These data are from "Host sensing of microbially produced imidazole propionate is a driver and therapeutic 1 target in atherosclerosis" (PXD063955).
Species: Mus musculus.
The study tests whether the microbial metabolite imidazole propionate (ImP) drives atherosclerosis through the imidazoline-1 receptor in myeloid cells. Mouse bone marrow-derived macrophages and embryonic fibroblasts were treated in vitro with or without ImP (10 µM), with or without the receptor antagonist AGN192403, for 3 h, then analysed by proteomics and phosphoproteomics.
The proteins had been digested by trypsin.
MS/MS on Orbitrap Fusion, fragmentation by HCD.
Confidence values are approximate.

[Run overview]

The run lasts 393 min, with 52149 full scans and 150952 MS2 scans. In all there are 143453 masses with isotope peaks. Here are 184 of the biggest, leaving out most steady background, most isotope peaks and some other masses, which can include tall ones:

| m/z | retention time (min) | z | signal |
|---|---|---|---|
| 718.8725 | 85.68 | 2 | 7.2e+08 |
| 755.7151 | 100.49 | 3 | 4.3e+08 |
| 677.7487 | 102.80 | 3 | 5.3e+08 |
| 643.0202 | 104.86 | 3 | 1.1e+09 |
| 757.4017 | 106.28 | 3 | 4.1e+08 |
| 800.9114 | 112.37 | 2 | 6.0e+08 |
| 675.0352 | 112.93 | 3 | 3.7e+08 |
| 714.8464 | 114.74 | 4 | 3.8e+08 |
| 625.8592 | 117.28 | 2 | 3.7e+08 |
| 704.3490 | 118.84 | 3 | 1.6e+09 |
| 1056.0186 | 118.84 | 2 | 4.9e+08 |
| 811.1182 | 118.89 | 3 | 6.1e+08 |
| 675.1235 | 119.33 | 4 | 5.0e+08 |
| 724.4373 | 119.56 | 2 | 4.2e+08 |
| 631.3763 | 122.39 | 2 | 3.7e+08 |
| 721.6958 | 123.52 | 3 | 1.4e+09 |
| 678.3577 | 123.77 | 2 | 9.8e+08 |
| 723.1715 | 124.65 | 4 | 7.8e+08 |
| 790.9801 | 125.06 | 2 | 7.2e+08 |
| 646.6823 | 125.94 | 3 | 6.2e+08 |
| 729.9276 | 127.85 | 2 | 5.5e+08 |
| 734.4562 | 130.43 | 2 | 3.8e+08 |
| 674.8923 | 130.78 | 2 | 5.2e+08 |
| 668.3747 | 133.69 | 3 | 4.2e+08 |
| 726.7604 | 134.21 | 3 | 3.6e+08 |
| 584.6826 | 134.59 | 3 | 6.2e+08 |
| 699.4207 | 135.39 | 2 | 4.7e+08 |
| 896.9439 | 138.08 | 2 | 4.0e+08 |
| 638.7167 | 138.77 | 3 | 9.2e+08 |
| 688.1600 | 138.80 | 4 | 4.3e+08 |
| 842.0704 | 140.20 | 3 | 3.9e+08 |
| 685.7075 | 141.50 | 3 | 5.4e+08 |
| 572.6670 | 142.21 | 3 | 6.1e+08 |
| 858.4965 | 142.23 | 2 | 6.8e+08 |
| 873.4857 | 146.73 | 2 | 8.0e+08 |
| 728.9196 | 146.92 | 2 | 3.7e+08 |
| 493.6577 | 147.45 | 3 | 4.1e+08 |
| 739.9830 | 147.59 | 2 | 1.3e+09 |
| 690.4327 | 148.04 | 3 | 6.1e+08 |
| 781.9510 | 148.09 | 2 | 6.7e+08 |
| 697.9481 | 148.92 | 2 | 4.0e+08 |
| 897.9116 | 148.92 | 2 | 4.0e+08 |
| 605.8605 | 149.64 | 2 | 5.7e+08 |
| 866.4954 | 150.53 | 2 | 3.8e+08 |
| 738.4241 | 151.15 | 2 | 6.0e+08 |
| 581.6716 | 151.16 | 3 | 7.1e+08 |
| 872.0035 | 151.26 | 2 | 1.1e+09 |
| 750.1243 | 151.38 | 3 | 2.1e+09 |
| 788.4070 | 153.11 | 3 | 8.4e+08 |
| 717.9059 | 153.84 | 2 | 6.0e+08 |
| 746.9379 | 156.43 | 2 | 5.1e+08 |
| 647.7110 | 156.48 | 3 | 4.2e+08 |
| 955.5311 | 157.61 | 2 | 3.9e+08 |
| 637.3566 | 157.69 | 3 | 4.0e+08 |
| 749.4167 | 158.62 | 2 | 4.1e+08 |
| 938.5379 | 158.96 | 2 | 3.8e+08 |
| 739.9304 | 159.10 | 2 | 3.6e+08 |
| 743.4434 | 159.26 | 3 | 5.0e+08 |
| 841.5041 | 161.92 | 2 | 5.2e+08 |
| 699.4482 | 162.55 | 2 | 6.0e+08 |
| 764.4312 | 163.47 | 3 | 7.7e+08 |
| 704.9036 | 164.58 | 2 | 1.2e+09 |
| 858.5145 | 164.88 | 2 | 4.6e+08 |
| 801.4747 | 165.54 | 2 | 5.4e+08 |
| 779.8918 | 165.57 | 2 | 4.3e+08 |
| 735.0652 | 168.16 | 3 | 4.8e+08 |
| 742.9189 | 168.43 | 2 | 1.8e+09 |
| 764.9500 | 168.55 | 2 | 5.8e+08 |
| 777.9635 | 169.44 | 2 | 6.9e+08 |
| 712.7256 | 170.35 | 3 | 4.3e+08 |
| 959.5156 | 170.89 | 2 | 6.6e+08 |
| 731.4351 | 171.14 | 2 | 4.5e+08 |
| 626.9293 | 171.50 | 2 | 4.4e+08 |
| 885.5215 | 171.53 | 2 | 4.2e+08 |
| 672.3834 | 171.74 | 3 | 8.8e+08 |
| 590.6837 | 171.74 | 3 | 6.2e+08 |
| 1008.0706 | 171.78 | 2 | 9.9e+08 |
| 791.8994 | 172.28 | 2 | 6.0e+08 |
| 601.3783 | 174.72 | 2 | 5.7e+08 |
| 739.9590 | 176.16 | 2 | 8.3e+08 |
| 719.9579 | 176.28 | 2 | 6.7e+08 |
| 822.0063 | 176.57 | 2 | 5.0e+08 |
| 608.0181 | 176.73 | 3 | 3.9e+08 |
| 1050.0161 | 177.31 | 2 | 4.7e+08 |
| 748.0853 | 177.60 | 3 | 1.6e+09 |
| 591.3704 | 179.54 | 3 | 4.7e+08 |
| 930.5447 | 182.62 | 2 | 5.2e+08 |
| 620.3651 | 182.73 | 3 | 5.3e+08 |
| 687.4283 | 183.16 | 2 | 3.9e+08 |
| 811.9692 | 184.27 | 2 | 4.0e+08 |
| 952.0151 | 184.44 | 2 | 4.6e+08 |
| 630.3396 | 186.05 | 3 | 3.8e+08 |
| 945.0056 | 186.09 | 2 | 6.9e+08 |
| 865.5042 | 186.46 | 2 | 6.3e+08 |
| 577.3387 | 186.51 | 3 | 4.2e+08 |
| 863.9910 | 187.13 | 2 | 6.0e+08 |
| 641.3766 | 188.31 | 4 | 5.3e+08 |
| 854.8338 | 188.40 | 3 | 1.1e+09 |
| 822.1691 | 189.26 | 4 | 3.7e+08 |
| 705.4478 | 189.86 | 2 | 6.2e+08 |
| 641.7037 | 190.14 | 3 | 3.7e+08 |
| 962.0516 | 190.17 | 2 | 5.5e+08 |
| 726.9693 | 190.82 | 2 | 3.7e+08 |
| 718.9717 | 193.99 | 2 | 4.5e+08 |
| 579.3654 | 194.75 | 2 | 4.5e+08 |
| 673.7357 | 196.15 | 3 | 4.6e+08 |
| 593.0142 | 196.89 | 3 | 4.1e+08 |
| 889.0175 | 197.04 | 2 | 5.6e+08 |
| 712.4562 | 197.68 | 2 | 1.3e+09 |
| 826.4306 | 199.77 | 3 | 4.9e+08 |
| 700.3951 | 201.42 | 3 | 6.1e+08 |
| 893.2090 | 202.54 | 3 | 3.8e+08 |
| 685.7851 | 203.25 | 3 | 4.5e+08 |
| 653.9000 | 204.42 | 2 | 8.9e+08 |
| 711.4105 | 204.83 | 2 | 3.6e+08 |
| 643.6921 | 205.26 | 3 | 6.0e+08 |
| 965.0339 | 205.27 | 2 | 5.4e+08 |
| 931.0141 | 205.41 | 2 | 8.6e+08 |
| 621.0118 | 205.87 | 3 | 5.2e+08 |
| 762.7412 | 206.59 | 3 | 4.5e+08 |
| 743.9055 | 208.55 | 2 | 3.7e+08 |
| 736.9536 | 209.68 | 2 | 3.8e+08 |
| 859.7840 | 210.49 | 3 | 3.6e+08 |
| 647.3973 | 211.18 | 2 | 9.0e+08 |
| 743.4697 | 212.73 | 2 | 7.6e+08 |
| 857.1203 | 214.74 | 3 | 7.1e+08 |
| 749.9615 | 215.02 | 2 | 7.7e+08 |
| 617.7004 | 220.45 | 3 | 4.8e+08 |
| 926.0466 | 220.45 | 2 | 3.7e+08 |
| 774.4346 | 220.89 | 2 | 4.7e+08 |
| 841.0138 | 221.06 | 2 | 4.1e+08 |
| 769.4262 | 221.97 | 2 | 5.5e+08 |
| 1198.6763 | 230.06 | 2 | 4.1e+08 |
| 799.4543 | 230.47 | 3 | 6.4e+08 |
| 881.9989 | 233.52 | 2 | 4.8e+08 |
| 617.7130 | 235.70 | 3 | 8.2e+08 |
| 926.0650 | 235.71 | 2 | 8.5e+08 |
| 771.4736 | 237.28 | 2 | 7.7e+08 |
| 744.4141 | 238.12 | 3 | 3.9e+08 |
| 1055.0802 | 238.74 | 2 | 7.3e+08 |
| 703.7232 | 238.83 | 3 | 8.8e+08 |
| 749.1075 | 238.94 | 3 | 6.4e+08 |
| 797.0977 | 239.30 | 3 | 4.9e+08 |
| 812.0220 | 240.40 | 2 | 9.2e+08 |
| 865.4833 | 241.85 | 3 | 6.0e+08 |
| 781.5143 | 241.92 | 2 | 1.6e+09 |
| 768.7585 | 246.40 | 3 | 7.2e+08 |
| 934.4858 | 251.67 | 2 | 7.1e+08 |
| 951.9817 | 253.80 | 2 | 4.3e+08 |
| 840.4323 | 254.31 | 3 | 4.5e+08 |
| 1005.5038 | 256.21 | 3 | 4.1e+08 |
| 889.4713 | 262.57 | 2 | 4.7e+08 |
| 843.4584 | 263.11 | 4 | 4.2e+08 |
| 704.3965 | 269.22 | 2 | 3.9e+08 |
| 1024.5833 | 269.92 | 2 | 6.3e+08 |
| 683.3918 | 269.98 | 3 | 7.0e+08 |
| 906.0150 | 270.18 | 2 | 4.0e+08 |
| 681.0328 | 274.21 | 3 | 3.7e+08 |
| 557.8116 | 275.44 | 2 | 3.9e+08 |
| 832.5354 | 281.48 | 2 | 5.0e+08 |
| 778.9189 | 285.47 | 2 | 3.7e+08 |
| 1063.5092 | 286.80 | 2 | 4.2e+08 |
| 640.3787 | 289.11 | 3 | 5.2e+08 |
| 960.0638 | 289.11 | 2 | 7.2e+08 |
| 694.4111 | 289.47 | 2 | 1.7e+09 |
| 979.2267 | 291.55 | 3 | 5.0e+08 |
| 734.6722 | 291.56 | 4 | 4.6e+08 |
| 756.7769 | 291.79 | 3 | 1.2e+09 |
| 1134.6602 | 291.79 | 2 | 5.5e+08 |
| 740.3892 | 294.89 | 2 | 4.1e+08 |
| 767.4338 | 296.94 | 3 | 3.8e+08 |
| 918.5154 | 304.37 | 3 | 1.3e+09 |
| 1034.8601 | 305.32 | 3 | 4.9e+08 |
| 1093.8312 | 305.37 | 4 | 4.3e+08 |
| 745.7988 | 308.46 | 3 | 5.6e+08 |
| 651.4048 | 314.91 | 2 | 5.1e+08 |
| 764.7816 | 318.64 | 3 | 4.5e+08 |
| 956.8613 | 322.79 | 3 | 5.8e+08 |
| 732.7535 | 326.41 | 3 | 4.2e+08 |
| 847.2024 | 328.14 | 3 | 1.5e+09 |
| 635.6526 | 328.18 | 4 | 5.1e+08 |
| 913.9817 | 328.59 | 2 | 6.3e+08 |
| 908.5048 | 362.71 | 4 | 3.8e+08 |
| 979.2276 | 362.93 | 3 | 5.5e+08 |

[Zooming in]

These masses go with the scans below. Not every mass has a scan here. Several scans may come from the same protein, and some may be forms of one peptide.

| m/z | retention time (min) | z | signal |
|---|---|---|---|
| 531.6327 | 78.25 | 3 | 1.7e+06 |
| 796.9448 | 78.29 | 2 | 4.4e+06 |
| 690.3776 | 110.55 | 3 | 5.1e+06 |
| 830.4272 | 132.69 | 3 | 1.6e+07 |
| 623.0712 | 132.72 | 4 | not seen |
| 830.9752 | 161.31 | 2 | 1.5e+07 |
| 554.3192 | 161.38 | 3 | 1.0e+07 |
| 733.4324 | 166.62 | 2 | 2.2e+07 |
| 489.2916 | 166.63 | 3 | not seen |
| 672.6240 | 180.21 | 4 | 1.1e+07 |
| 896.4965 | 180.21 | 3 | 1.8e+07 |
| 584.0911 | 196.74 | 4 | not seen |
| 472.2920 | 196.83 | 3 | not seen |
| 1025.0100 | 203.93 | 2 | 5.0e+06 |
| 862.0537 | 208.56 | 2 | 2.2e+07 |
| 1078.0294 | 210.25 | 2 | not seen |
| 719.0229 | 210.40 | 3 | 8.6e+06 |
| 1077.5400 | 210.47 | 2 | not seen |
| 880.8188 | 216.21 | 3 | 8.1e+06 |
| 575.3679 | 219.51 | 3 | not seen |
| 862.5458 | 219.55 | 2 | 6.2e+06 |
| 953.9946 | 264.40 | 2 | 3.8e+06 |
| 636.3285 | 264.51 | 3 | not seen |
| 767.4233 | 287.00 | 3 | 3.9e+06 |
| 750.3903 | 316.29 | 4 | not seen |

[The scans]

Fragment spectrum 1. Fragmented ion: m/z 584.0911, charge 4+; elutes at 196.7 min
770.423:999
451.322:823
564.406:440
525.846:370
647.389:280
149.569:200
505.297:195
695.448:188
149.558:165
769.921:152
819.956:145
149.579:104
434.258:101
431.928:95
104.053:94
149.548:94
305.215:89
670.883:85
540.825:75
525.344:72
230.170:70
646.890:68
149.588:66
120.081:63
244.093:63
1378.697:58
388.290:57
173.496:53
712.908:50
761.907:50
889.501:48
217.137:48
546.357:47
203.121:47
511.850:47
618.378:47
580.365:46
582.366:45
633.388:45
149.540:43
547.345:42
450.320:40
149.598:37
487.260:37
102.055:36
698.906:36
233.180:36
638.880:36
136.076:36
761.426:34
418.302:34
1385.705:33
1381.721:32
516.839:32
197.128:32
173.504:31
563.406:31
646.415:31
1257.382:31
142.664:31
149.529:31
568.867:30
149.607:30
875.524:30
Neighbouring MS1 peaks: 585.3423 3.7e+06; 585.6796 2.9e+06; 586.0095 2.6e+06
Fragment annotation: 451.32 [y1+] | 564.41 [y2+] | 695.45 [y3+] | 434.26 [b1+] | 505.30 [b2+] | 618.38 [b3+] | 525.85 [b4++] | 647.39 [b6++] | 712.91 [b7++] | 770.42 [b8++] | 819.96 [b9++] | 516.84 [b4-H2O++] | 638.88 [b6-NH3++] | 761.91 [b8-NH3++] | 244.09 [int NE] | 102.06 [immonium E] | 104.05 [immonium M] | 305.22 [whole tag]
Peptide candidates:
* (+304.21)-EALK(+304.21)NEMDVMIK(+304.21), confident

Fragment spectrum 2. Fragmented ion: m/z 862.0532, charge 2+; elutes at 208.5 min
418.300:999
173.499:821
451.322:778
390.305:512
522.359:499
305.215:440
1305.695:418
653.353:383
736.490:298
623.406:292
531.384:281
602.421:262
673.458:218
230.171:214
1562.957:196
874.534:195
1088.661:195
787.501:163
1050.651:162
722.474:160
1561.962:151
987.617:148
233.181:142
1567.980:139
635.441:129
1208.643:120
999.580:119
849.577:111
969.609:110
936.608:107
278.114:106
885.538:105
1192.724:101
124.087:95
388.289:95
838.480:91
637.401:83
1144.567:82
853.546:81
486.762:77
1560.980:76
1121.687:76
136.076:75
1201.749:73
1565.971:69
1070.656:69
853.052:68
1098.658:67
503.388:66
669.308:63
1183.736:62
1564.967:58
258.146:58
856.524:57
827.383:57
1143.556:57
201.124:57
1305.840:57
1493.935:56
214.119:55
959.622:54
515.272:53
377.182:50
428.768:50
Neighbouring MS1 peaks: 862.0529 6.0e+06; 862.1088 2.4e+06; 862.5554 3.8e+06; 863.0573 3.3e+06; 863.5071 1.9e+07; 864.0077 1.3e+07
Fragment annotation: 451.32 [y1+] | 522.36 [y2+] | 635.44 [y3+] | 736.49 [y4+] | 849.58 [y5+] | 936.61 [y6+] | 1050.65 [y7+] | 1121.69 [y8+] | 1192.72 [y9+] | 418.30 [b1+] | 531.38 [b2+] | 602.42 [b3+] | 673.46 [b4+] | 787.50 [b5+] | 874.53 [b6+] | 987.62 [b7+] | 1088.66 [b8+] | 1201.75 [b9+] | 856.52 [b6-H2O+] | 969.61 [b7-H2O+] | 1070.66 [b8-H2O+] | 1183.74 [b9-H2O+] | 390.31 [a1+] | 503.39 [a2+] | 959.62 [a7+] | 853.05 [p-H2O++] | 853.55 [p-NH3++] | 201.12 [int SI] | 305.22 [whole tag]
Peptide candidates:
* (+304.21)-IIAANSITLAK(+304.21), confident

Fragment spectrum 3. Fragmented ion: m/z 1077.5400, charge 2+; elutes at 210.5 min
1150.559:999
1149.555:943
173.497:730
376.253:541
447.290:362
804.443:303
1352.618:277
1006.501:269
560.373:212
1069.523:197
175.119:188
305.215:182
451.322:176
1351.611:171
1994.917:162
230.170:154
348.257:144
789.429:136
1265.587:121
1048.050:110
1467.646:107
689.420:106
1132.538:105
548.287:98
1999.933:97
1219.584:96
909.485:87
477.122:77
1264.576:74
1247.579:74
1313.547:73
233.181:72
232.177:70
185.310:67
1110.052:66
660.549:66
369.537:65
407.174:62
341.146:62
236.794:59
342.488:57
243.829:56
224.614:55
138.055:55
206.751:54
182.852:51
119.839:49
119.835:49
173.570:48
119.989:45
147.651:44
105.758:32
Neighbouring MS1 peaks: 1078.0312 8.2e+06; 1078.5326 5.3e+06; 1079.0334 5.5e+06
Fragment annotation: 175.12 [y1+] | 548.29 [y4+] | 789.43 [y6+] | 376.25 [b1+] | 447.29 [b2+] | 560.37 [b3+] | 689.42 [b4+] | 804.44 [b5+] | 1132.54 [b9-NH3+] | 1219.58 [b10-NH3+] | 348.26 [a1+] | 305.22 [whole tag]
Peptide candidates:
* (+304.21)-AALEDSNGSSELQEIMR, confident

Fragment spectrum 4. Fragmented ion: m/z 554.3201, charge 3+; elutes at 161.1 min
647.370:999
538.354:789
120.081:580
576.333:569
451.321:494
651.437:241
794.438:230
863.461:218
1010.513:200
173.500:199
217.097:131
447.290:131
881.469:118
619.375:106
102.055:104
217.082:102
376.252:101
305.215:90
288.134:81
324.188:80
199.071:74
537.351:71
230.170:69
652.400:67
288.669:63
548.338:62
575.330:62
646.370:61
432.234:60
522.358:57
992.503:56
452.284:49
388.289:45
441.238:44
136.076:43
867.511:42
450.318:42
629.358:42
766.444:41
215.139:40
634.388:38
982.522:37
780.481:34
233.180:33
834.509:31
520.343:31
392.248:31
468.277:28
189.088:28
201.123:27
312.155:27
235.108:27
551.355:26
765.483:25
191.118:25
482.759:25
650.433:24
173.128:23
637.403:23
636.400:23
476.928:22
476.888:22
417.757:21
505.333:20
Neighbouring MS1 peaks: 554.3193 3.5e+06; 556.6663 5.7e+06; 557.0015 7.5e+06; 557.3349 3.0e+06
Fragment annotation: 451.32 [y1+] | 538.35 [y2+] | 651.44 [y3+] | 780.48 [y4+] | 867.51 [y5+] | 376.25 [b1+] | 447.29 [b2+] | 576.33 [b3+] | 647.37 [b4+] | 794.44 [b5+] | 881.47 [b6+] | 1010.51 [b7+] | 520.34 [y2-H2O+] | 629.36 [b4-H2O+] | 863.46 [b6-H2O+] | 992.50 [b7-H2O+] | 548.34 [a3+] | 619.38 [a4+] | 766.44 [a5+] | 982.52 [a7+] | 173.13 [int LS-CO] | 189.09 [int SE-CO] | 199.07 [int SE-H2O] | 201.12 [int LS] | 217.08 [int SE] | 217.10 [int FS-H2O] | 235.11 [int FS] | 102.06 [immonium E] | 120.08 [immonium F] | 305.22 [whole tag]
Peptide candidates:
* (+304.21)-AAEAFSELSK(+304.21), confident

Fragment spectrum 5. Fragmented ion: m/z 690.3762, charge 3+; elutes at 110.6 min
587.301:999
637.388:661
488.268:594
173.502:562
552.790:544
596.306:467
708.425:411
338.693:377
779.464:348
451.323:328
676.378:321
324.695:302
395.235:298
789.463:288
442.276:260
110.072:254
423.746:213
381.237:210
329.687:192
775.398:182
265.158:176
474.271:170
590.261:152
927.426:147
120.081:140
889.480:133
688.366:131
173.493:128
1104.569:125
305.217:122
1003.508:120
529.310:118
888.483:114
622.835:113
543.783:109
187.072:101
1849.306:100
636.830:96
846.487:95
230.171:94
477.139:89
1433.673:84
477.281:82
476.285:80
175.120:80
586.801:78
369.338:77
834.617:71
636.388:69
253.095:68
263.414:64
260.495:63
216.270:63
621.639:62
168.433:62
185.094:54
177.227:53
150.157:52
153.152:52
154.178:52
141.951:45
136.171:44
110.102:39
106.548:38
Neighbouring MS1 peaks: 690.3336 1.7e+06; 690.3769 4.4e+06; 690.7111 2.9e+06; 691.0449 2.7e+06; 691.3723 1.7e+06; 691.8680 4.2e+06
Fragment annotation: 451.32 [y1+] | 637.39 [y3+] | 708.43 [y4+] | 779.46 [y5+] | 442.28 [b1+] | 529.31 [b2+] | 265.16 [b2++] | 676.38 [b3+] | 338.69 [b3++] | 789.46 [b4+] | 395.24 [b4++] | 846.49 [b5+] | 423.75 [b5++] | 488.27 [b6++] | 1104.57 [b7+] | 552.79 [b7++] | 596.31 [b8++] | 329.69 [b3-H2O++] | 543.78 [b7-H2O++] | 587.30 [b8-H2O++] | 636.83 [b9-H2O++] | 187.07 [int GE] | 110.07 [immonium H] | 120.08 [immonium F] | 305.22 [whole tag]
Peptide candidates:
* (+304.21)-HSFIGEESVAAGEK(+304.21), confident

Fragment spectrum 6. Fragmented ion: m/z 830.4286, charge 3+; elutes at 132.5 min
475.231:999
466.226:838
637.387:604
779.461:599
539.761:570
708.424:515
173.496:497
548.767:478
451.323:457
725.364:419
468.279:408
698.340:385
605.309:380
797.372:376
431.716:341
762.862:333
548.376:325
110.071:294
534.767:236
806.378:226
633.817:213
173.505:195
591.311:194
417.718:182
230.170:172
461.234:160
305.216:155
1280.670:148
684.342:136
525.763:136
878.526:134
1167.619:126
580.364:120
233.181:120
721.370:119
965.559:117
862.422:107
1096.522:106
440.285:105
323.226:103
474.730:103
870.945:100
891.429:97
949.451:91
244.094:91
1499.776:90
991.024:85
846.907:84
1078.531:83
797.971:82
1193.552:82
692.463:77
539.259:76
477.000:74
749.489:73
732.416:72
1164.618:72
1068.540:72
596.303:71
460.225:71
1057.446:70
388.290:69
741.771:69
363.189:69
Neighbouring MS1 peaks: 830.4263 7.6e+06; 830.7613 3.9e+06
Compared with scan 5, the neutral mass is about 420.16 Da heavier. Shared peaks include scan 5's y1+, y3+, y4+ and y5+. Shifted by that mass, divided by the ion's charge: that scan's b1+ to 862.42 (b4+ here), b2+ to 949.45 (b5+ here), b2++ to 475.23 (b5++ here), b3+ to 1096.52 (b6+ here), b3++ to 548.77 (b6++ here).
Fragment annotation: 451.32 [y1+] | 580.36 [y2+] | 637.39 [y3+] | 708.42 [y4+] | 779.46 [y5+] | 878.53 [y6+] | 965.56 [y7+] | 1280.67 [y10+] | 468.28 [b1+] | 725.36 [b3+] | 862.42 [b4+] | 431.72 [b4++] | 949.45 [b5+] | 475.23 [b5++] | 1096.52 [b6+] | 548.77 [b6++] | 605.31 [b7++] | 633.82 [b8++] | 698.34 [b9++] | 762.86 [b10++] | 806.38 [b11++] | 891.43 [b13++] | 466.23 [b5-H2O++] | 539.76 [b6-H2O++] | 596.30 [b7-H2O++] | 797.37 [b11-H2O++] | 846.91 [b12-H2O++] | 440.29 [a1+] | 110.07 [immonium H] | 305.22 [whole tag]
Peptide candidates:
* (+304.21)-YPC(+57.02)HSFIGEESVAAGEK(+304.21), confident

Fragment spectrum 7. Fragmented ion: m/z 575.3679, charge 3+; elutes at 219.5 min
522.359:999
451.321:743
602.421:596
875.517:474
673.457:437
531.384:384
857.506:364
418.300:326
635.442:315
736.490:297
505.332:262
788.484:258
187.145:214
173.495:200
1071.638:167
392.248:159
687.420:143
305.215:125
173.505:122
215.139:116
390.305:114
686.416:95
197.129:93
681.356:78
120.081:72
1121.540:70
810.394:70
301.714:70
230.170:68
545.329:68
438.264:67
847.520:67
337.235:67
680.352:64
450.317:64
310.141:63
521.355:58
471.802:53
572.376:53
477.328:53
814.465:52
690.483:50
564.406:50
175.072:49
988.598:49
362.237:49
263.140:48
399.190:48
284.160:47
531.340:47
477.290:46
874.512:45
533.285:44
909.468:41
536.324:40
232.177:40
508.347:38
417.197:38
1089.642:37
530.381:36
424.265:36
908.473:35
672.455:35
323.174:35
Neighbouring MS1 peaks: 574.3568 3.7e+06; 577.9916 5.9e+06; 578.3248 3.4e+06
Compared with scan 2, the neutral mass is about 0.99 Da heavier. Shared peaks include that scan's b1+, b2+, b3+, b4+, y1+, y2+, y3+ and y4+. Shifted by that mass: that scan's b5+ to 788.48, b6+ to 875.52, b7+ to 988.60, b8+ to 1089.64.
Fragment annotation: 451.32 [y1+] | 522.36 [y2+] | 635.44 [y3+] | 736.49 [y4+] | 418.30 [b1+] | 531.38 [b2+] | 602.42 [b3+] | 673.46 [b4+] | 788.48 [b5+] | 875.52 [b6+] | 988.60 [b7+] | 1089.64 [b8+] | 505.33 [y2-NH3+] | 857.51 [b6-H2O+] | 1071.64 [b8-H2O+] | 390.31 [a1+] | 847.52 [a6+] | 187.15 [int IT-CO] | 197.13 [int IT-H2O] | 215.14 [int IT] | 417.20 [int N(+0.98)SIT] | 305.22 [whole tag]
Peptide candidates:
* (+304.21)-IIAAN(+0.98)SITLAK(+304.21), confident

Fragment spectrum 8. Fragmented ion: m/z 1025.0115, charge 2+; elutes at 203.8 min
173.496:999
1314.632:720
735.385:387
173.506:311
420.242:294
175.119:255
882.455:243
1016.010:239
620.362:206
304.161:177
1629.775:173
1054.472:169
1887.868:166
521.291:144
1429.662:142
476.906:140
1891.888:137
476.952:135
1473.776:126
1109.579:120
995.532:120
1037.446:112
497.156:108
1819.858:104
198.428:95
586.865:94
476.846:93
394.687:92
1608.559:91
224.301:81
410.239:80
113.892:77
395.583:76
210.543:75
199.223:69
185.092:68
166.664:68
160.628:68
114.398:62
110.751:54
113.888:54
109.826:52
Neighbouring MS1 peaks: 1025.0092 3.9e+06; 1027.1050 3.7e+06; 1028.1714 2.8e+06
Fragment annotation: 175.12 [y1+] | 304.16 [y2+] | 1054.47 [y9+] | 1314.63 [y11+] | 1429.66 [y12+] | 1629.78 [y14+] | 420.24 [b1+] | 521.29 [b2+] | 620.36 [b3+] | 735.39 [b4+] | 882.46 [b5+] | 995.53 [b6+] | 1109.58 [b7+] | 1037.45 [y9-NH3+] | 1016.01 [p-H2O++]
Peptide candidates:
* (+304.21)-DTVDFLNYTATAEER, confident

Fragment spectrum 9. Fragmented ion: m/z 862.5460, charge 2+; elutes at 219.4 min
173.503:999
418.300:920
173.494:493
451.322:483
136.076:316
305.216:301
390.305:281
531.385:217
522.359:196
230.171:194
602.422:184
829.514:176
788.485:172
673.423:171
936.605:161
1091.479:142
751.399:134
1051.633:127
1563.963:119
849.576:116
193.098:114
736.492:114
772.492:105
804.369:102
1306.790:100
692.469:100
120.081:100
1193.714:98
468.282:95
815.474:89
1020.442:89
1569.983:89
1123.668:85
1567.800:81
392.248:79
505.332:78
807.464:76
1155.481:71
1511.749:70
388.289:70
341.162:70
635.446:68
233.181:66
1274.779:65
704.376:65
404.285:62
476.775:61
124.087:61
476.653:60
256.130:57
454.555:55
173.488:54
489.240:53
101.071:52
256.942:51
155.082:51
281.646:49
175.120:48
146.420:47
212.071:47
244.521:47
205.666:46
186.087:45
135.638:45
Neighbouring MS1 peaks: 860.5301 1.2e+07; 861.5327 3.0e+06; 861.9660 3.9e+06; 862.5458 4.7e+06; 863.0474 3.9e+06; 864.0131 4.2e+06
Same neutral mass as scan 7, in a different charge state and at about the same time. The peaks in common include scan 7's b1+, b2+, b3+, b5+, y1+, y2+, y3+ and y4+.
Fragment annotation: 451.32 [y1+] | 522.36 [y2+] | 635.45 [y3+] | 736.49 [y4+] | 849.58 [y5+] | 936.61 [y6+] | 1051.63 [y7+] | 1193.71 [y9+] | 1306.79 [y10+] | 418.30 [b1+] | 531.39 [b2+] | 602.42 [b3+] | 788.49 [b5+] | 505.33 [y2-NH3+] | 390.31 [a1+] | 305.22 [whole tag]
Peptide candidates:
* (+304.21)-IIAAN(+0.98)SITLAK(+304.21), confident

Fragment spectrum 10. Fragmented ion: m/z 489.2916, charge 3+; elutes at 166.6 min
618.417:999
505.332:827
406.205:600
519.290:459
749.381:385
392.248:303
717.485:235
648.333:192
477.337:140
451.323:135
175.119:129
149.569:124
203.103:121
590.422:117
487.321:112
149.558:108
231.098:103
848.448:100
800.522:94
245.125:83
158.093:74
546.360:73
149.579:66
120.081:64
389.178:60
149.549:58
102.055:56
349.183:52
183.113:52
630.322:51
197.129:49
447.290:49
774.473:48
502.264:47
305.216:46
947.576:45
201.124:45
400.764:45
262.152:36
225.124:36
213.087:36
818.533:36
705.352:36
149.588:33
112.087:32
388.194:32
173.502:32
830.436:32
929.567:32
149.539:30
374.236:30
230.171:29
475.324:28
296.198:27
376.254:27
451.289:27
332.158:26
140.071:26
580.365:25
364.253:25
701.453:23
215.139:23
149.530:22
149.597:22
Fragment annotation: 175.12 [y1+] | 262.15 [y2+] | 349.18 [y3+] | 406.21 [y4+] | 519.29 [y5+] | 648.33 [y6+] | 749.38 [y7+] | 848.45 [y8+] | 392.25 [b1+] | 505.33 [b2+] | 618.42 [b3+] | 717.49 [b4+] | 818.53 [b5+] | 947.58 [b6+] | 158.09 [y1-NH3+] | 245.13 [y2-NH3+] | 332.16 [y3-NH3+] | 388.19 [y4-H2O+] | 389.18 [y4-NH3+] | 502.26 [y5-NH3+] | 630.32 [y6-H2O+] | 830.44 [y8-H2O+] | 487.32 [b2-H2O+] | 800.52 [b5-H2O+] | 929.57 [b6-H2O+] | 364.25 [a1+] | 477.34 [a2+] | 590.42 [a3+] | 183.11 [int VT-H2O] | 201.12 [int VT] | 203.10 [int TE-CO] | 213.09 [int TE-H2O] | 231.10 [int TE] | 102.06 [immonium E] | 112.09 [immonium R-NH3] | 305.22 [whole tag]
Peptide candidates:
* (+304.21)-SLLVTELGSSR, confident

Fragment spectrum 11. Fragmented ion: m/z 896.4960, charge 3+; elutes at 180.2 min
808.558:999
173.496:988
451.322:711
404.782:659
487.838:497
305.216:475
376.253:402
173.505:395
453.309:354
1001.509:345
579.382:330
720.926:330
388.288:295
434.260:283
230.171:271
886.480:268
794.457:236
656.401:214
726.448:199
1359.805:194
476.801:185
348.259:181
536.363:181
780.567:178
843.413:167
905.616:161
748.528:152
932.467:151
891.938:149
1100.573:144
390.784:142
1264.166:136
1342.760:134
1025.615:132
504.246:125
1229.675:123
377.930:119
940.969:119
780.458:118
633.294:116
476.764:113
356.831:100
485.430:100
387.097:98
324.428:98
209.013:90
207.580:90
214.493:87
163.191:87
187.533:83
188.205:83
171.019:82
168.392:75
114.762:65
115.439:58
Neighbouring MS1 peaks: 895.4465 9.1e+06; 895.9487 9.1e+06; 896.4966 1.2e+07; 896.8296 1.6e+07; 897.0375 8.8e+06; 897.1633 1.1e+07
Fragment annotation: 451.32 [y1+] | 579.38 [y2+] | 726.45 [y3+] | 886.48 [y4+] | 1001.51 [y5+] | 1100.57 [y6+] | 843.41 [y11++] | 891.94 [y12++] | 376.25 [b1+] | 808.56 [b2+] | 404.78 [b2++] | 905.62 [b3+] | 453.31 [b3++] | 656.40 [b7++] | 720.93 [b8++] | 794.46 [b9++] | 348.26 [a1+] | 780.57 [a2+] | 504.25 [int PPPPD] | 633.29 [int PPPPDE] | 305.22 [whole tag]
Peptide candidates:
* (+304.21)-AK(+304.21)PPPPDEFVDC(+57.02)FQK(+304.21), confident

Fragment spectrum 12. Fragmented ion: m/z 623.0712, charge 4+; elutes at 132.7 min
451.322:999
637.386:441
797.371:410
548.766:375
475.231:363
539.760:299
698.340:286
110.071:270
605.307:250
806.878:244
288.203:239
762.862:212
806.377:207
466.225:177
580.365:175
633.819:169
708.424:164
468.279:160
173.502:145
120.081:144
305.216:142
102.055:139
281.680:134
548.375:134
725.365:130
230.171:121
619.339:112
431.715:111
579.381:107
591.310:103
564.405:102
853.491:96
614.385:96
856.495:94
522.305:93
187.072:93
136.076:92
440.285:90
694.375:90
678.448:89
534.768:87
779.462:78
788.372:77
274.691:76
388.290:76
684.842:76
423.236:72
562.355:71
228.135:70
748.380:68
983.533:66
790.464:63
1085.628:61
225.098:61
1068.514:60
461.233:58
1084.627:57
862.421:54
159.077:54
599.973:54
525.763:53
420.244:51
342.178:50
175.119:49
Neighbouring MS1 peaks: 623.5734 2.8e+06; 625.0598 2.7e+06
Same neutral mass as scan 6, at another charge and at about the same time. Shared peaks include scan 6's b9++, b10++, b11++, y1+, y2+, y3+, y4+ and y5+.
Fragment annotation: 451.32 [y1+] | 580.37 [y2+] | 637.39 [y3+] | 708.42 [y4+] | 779.46 [y5+] | 468.28 [b1+] | 725.37 [b3+] | 862.42 [b4+] | 431.72 [b4++] | 475.23 [b5++] | 548.77 [b6++] | 605.31 [b7++] | 633.82 [b8++] | 698.34 [b9++] | 762.86 [b10++] | 806.38 [b11++] | 562.36 [y2-H2O+] | 281.68 [y2-H2O++] | 466.23 [b5-H2O++] | 539.76 [b6-H2O++] | 797.37 [b11-H2O++] | 440.29 [a1+] | 159.08 [int GE-CO] | 187.07 [int GE] | 225.10 [int HS] | 102.06 [immonium E] | 110.07 [immonium H] | 120.08 [immonium F] | 136.08 [immonium Y] | 305.22 [whole tag] | 806.88 [b11++ iso1]
Peptide candidates:
* (+304.21)-YPC(+57.02)HSFIGEESVAAGEK(+304.21), confident

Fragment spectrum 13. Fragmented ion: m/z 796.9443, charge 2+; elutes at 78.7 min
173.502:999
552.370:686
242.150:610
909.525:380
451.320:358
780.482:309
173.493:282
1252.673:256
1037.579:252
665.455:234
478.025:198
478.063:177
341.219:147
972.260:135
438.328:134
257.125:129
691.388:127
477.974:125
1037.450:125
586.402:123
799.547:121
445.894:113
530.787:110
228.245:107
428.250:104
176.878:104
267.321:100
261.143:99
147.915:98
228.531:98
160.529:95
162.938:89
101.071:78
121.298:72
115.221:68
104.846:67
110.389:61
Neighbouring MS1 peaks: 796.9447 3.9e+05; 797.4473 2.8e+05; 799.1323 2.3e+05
Fragment annotation: 451.32 [y1+] | 552.37 [y2+] | 665.46 [y3+] | 780.48 [y4+] | 909.53 [y5+] | 1037.58 [y6+] | 1252.67 [y8+] | 242.15 [b2+] | 341.22 [b3+] | 428.25 [b4+] | 257.13 [int QQ] | 101.07 [immonium Q]
Peptide candidates:
* LQVSQQEDITK(+304.21), confident

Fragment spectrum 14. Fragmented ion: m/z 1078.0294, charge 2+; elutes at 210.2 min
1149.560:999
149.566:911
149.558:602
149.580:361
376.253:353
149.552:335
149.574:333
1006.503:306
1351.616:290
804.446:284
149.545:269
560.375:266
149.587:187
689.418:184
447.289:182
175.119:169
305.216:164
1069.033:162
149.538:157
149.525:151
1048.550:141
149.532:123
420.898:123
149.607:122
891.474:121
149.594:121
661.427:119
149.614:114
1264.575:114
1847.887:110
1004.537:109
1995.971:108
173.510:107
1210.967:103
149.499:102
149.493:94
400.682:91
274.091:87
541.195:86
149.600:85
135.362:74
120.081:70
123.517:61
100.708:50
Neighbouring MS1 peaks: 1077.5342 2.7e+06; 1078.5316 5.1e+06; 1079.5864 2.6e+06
Compared with scan 3, the neutral mass is about 0.98 Da heavier. Shared peaks include that scan's b1+, b2+, b3+, b4+, b5+ and y1+.
Fragment annotation: 175.12 [y1+] | 1149.56 [y10+] | 1264.58 [y11+] | 1351.62 [y12+] | 376.25 [b1+] | 447.29 [b2+] | 560.38 [b3+] | 689.42 [b4+] | 804.45 [b5+] | 891.47 [b6+] | 1006.50 [b7+] | 661.43 [a4+] | 1069.03 [p-H2O++] | 305.22 [whole tag]
Peptide candidates:
* (+304.21)-AALEDSN(+0.98)GSSELQEIMR, confident

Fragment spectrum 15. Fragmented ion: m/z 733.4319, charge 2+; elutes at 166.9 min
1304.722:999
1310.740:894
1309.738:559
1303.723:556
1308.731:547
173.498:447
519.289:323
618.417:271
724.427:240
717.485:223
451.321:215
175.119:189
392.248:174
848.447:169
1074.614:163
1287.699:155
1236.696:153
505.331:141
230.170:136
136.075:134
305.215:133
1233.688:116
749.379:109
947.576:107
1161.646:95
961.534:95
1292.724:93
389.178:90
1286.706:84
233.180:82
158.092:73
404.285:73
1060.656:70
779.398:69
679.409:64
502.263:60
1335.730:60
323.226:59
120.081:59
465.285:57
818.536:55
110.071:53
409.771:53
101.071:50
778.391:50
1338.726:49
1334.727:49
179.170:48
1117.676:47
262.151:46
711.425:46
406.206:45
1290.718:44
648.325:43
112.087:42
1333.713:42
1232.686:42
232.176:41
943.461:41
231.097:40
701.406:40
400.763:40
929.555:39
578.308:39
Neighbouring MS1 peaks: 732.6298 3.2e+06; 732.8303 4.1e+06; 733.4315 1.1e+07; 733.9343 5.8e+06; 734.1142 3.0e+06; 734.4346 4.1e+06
Same neutral mass as scan 10, at another charge and at about the same time. Recurring here: that scan's b6+, y1+, y2+, y4+, y5+, y6+, y7+ and y8+.
Fragment annotation: 175.12 [y1+] | 262.15 [y2+] | 406.21 [y4+] | 519.29 [y5+] | 648.33 [y6+] | 749.38 [y7+] | 848.45 [y8+] | 961.53 [y9+] | 1074.61 [y10+] | 392.25 [b1+] | 505.33 [b2+] | 618.42 [b3+] | 717.49 [b4+] | 818.54 [b5+] | 947.58 [b6+] | 1060.66 [b7+] | 1117.68 [b8+] | 158.09 [y1-NH3+] | 389.18 [y4-NH3+] | 502.26 [y5-NH3+] | 929.56 [b6-H2O+] | 724.43 [p-H2O++] | 112.09 [immonium R-NH3] | 305.22 [whole tag]
Peptide candidates:
* (+304.21)-SLLVTELGSSR, confident

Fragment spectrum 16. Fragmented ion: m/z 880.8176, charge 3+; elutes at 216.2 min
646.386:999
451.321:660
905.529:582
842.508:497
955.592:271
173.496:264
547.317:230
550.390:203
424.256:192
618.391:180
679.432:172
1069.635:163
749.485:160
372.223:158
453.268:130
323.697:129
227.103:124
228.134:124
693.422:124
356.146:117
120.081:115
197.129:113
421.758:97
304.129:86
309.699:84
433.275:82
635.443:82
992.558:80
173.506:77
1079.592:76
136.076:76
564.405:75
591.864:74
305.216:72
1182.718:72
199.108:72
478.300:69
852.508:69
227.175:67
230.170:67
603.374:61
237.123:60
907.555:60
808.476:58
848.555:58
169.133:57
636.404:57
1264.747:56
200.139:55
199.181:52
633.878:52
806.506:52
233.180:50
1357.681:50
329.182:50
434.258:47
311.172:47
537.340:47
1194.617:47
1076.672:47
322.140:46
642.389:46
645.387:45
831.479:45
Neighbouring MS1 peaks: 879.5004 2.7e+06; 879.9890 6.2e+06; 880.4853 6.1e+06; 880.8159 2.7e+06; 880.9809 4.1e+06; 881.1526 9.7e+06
Fragment annotation: 451.32 [y1+] | 550.39 [y2+] | 679.43 [y3+] | 808.48 [y4+] | 905.53 [y5+] | 453.27 [y5++] | 992.56 [y6+] | 1079.59 [y7+] | 1194.62 [y8+] | 1357.68 [y9+] | 433.28 [b1+] | 547.32 [b2+] | 646.39 [b3+] | 842.51 [b5+] | 955.59 [b6+] | 1069.64 [b7+] | 1182.72 [b8+] | 618.39 [a3+] | 169.13 [int VP-CO] | 197.13 [int VP] | 199.11 [int PE-CO] | 200.14 [int IN-CO] | 227.10 [int PE] | 228.13 [int IN] | 311.17 [int NVP] | 329.18 [int NIT] | 356.15 [int PEE] | 424.26 [int PVIN] | 537.34 [int PVINI] | 136.08 [immonium Y] | 305.22 [whole tag]
Peptide candidates:
* (+304.21)-QNVPVINITYDSSPEEVK(+304.21), confident

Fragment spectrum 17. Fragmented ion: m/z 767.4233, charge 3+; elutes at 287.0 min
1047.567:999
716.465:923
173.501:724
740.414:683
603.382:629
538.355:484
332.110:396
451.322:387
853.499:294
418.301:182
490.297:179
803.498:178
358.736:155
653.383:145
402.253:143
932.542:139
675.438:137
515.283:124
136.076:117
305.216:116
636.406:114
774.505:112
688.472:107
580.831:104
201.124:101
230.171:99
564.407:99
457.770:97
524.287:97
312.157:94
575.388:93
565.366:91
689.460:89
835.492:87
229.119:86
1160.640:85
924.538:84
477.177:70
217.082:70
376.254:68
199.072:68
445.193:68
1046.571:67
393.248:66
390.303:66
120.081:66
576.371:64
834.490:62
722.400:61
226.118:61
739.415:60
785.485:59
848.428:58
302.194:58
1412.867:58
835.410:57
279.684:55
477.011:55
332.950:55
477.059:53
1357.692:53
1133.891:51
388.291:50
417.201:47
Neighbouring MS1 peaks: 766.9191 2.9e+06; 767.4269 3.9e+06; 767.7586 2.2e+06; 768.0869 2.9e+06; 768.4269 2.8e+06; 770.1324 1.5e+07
Fragment annotation: 451.32 [y1+] | 538.36 [y2+] | 653.38 [y3+] | 740.41 [y4+] | 853.50 [y5+] | 924.54 [y6+] | 376.25 [b1+] | 490.30 [b2+] | 603.38 [b3+] | 716.47 [b4+] | 803.50 [b5+] | 932.54 [b6+] | 1047.57 [b7+] | 722.40 [y4-H2O+] | 835.49 [y5-H2O+] | 785.49 [b5-H2O+] | 575.39 [a3+] | 688.47 [a4+] | 199.07 [int SE-H2O] | 201.12 [int IS] | 217.08 [int SE] | 229.12 [int DI] | 332.11 [int SED] | 445.19 [int ISED] | 305.22 [whole tag]
Peptide candidates:
* (+304.21)-ANLISEDIESAISDSK(+304.21), confident

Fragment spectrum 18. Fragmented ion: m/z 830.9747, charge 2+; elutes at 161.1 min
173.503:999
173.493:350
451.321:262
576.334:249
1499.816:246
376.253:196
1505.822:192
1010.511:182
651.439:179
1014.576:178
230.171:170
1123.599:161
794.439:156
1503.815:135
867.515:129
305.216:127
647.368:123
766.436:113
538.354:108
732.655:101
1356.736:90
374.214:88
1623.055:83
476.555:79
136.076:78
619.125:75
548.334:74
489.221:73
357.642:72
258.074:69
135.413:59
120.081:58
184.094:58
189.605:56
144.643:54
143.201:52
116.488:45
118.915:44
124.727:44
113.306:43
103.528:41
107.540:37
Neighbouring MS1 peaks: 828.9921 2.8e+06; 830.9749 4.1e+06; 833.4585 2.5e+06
The same neutral mass as scan 4, at another charge and at about the same time. Recurring here: that scan's b3+, b4+, b5+, b7+, y1+, y2+, y3+ and y5+.
Fragment annotation: 451.32 [y1+] | 538.35 [y2+] | 651.44 [y3+] | 867.52 [y5+] | 1014.58 [y6+] | 376.25 [b1+] | 576.33 [b3+] | 647.37 [b4+] | 794.44 [b5+] | 1010.51 [b7+] | 1123.60 [b8+] | 548.33 [a3+] | 120.08 [immonium F] | 305.22 [whole tag]
Peptide candidates:
* (+304.21)-AAEAFSELSK(+304.21), confident

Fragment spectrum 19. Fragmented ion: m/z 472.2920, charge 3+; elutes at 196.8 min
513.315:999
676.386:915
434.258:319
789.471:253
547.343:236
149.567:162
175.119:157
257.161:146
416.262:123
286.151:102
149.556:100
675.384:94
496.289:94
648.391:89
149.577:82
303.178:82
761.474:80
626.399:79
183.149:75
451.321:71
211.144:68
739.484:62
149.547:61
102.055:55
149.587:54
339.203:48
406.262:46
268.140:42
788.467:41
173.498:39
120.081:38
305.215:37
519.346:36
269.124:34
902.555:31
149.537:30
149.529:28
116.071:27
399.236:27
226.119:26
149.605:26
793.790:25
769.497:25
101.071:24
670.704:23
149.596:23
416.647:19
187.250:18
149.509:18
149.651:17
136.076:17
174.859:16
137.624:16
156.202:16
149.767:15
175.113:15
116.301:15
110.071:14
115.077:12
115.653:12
Fragment annotation: 175.12 [y1+] | 303.18 [y2+] | 416.26 [y3+] | 513.32 [y4+] | 257.16 [y4++] | 626.40 [y5+] | 739.48 [y6+] | 434.26 [b1+] | 547.34 [b2+] | 676.39 [b3+] | 789.47 [b4+] | 902.56 [b5+] | 286.15 [y2-NH3+] | 399.24 [y3-NH3+] | 496.29 [y4-NH3+] | 406.26 [a1+] | 519.35 [a2+] | 648.39 [a3+] | 761.47 [a4+] | 183.15 [int IP-CO] | 211.14 [int IP] | 339.20 [int PLQ] | 101.07 [immonium Q] | 102.06 [immonium E] | 305.22 [whole tag]
Peptide candidates:
* (+304.21)-EIEIIPLQR, confident

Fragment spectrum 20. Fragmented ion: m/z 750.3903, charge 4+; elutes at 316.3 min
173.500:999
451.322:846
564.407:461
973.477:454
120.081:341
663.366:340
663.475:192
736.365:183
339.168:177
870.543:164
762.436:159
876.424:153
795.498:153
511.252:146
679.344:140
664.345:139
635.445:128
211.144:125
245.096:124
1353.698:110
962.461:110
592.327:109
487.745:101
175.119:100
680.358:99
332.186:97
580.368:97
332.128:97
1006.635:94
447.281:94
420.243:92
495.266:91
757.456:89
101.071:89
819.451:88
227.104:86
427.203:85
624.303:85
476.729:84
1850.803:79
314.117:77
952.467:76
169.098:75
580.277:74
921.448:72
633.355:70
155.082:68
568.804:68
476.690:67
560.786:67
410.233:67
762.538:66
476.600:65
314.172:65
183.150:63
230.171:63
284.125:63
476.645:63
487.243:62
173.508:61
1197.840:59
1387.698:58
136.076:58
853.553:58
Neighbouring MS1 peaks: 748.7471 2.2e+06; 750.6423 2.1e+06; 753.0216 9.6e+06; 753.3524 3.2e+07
Fragment annotation: -
Peptide candidates: unidentified

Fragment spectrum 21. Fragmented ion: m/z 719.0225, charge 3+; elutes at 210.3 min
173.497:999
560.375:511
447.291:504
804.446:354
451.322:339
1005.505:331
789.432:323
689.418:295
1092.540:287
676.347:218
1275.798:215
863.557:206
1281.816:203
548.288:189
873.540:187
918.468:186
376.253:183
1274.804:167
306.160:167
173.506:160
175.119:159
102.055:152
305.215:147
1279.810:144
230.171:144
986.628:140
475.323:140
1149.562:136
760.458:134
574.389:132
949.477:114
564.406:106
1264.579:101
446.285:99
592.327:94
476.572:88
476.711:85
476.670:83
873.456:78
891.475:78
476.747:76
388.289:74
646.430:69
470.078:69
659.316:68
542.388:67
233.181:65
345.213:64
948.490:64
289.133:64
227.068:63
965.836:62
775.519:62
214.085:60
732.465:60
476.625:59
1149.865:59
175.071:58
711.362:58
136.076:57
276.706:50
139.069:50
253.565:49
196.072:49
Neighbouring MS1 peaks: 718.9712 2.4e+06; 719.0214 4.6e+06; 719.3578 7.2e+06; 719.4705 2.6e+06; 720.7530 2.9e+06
The same neutral mass as scan 14, in a different charge state and at about the same time. Shared peaks include that scan's b2+, b3+, b4+, b5+, b6+, y1+, y10+ and y11+.
Fragment annotation: 175.12 [y1+] | 306.16 [y2+] | 548.29 [y4+] | 676.35 [y5+] | 789.43 [y6+] | 918.47 [y7+] | 1005.51 [y8+] | 1092.54 [y9+] | 1149.56 [y10+] | 1264.58 [y11+] | 376.25 [b1+] | 447.29 [b2+] | 560.38 [b3+] | 689.42 [b4+] | 804.45 [b5+] | 891.48 [b6+] | 289.13 [y2-NH3+] | 659.32 [y5-NH3+] | 175.07 [int SS] | 102.06 [immonium E] | 305.22 [whole tag]
Peptide candidates:
* (+304.21)-AALEDSN(+0.98)GSSELQEIMR, probable

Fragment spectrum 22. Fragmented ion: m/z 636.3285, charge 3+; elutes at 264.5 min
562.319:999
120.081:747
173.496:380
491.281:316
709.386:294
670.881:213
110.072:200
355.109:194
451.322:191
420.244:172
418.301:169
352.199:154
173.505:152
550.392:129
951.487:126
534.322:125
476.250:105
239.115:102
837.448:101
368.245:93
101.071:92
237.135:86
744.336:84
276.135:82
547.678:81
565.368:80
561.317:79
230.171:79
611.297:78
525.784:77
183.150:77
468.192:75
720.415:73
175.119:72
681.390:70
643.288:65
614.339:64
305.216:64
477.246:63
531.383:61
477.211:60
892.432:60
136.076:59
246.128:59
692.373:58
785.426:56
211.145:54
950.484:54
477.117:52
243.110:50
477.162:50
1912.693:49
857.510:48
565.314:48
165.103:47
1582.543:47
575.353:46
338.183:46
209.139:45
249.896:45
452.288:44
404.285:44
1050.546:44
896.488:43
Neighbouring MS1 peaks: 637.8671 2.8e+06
Fragment annotation: 643.29 [y5+] | 744.34 [y6+] | 420.24 [b1+] | 491.28 [b2+] | 562.32 [b3+] | 709.39 [b4+] | 837.45 [b5+] | 951.49 [b6+] | 1050.55 [b7+] | 692.37 [b10-H2O++] | 534.32 [a3+] | 681.39 [a4+] | 209.14 [int HV-CO] | 237.14 [int HV] | 239.12 [int TH] | 243.11 [int QN] | 276.14 [int FQ] | 338.18 [int THV] | 352.20 [int LTH] | 101.07 [immonium Q] | 110.07 [immonium H] | 120.08 [immonium F] | 305.22 [whole tag]
Peptide candidates:
* (+304.21)-DAAFQNVLTHVC(+57.02)LD, confident

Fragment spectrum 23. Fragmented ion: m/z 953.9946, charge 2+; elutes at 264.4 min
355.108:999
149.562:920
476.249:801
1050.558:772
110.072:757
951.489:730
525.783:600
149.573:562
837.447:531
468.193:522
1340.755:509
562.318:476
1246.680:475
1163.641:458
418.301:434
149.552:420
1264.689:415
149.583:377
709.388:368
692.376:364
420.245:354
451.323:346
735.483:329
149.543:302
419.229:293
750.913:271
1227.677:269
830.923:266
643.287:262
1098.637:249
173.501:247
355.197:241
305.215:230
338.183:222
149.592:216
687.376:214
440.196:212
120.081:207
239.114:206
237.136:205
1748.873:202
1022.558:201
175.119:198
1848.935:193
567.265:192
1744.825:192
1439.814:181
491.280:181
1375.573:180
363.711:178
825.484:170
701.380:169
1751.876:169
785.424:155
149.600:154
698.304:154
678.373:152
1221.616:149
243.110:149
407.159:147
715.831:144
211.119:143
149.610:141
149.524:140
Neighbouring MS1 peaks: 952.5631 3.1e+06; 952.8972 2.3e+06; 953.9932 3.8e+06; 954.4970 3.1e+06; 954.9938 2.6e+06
Same neutral mass as scan 22, in a different charge state and at about the same time. The peaks in common include scan 22's b1+, b2+, b3+, b4+, b5+, b6+, b7+ and y5+.
Fragment annotation: 407.16 [y3+] | 643.29 [y5+] | 420.25 [b1+] | 491.28 [b2+] | 562.32 [b3+] | 709.39 [b4+] | 837.45 [b5+] | 951.49 [b6+] | 1050.56 [b7+] | 1163.64 [b8+] | 1264.69 [b9+] | 701.38 [b10++] | 750.91 [b11++] | 830.92 [b12++] | 1246.68 [b9-H2O+] | 692.38 [b10-H2O++] | 1022.56 [a7+] | 338.18 [int THV] | 110.07 [immonium H] | 120.08 [immonium F] | 305.22 [whole tag]
Peptide candidates:
* (+304.21)-DAAFQNVLTHVC(+57.02)LD, probable

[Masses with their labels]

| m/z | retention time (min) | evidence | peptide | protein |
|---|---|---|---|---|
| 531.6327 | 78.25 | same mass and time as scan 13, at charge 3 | LQVSQQEDITK(+304.21) | Impa1 |
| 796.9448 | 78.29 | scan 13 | LQVSQQEDITK(+304.21) | Impa1 |
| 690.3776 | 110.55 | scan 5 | (+304.21)-HSFIGEESVAAGEK(+304.21) | Impa1 |
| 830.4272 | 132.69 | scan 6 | (+304.21)-YPC(+57.02)HSFIGEESVAAGEK(+304.21) | Impa1 |
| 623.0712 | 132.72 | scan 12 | (+304.21)-YPC(+57.02)HSFIGEESVAAGEK(+304.21) | Impa1 |
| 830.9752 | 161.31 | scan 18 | (+304.21)-AAEAFSELSK(+304.21) | Eps8 |
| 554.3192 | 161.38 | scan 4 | (+304.21)-AAEAFSELSK(+304.21) | Eps8 |
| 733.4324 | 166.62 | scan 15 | (+304.21)-SLLVTELGSSR | Impa1 |
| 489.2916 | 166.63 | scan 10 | (+304.21)-SLLVTELGSSR | Impa1 |
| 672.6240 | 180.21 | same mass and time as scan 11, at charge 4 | (+304.21)-AK(+304.21)PPPPDEFVDC(+57.02)FQK(+304.21) | Eps8 |
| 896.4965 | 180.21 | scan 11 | (+304.21)-AK(+304.21)PPPPDEFVDC(+57.02)FQK(+304.21) | Eps8 |
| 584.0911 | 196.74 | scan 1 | (+304.21)-EALK(+304.21)NEMDVMIK(+304.21) | Impa1 |
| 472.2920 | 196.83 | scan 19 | (+304.21)-EIEIIPLQR | Impa1 |
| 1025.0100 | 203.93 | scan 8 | (+304.21)-DTVDFLNYTATAEER | Eps8 |
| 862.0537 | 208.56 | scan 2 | (+304.21)-IIAANSITLAK(+304.21) | Impa1 |
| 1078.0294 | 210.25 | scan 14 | (+304.21)-AALEDSN(+0.98)GSSELQEIMR | Eps8 |
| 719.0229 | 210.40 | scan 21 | (+304.21)-AALEDSN(+0.98)GSSELQEIMR | Eps8 |
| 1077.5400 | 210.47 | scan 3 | (+304.21)-AALEDSNGSSELQEIMR | Eps8 |
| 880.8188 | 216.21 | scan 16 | (+304.21)-QNVPVINITYDSSPEEVK(+304.21) | Eps8 |
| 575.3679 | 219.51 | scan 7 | (+304.21)-IIAAN(+0.98)SITLAK(+304.21) | Impa1 |
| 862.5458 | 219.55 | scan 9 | (+304.21)-IIAAN(+0.98)SITLAK(+304.21) | Impa1 |
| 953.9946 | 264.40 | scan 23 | (+304.21)-DAAFQNVLTHVC(+57.02)LD | Atad1 |
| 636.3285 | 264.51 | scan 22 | (+304.21)-DAAFQNVLTHVC(+57.02)LD | Atad1 |
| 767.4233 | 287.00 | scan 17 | (+304.21)-ANLISEDIESAISDSK(+304.21) | Eps8 |
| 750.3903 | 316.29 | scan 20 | unassigned | - |

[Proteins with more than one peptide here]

- Scans 1, 2, 5, 6, 7, 9, 10, 12, 13, 15 and 19: 7 peptides of Inositol monophosphatase 1 (Impa1, O55023). These scans cover residues 25-36, 62-78, 146-167, 250-260 and 265-273 of its 277 residues.
- Scans 3, 4, 8, 11, 14, 16, 17, 18 and 21: 6 peptides of Epidermal growth factor receptor kinase substrate 8 (Eps8, Q08509). These scans cover residues 173-188, 290-299, 320-334, 389-403, 713-730 and 781-797 of its 821 residues.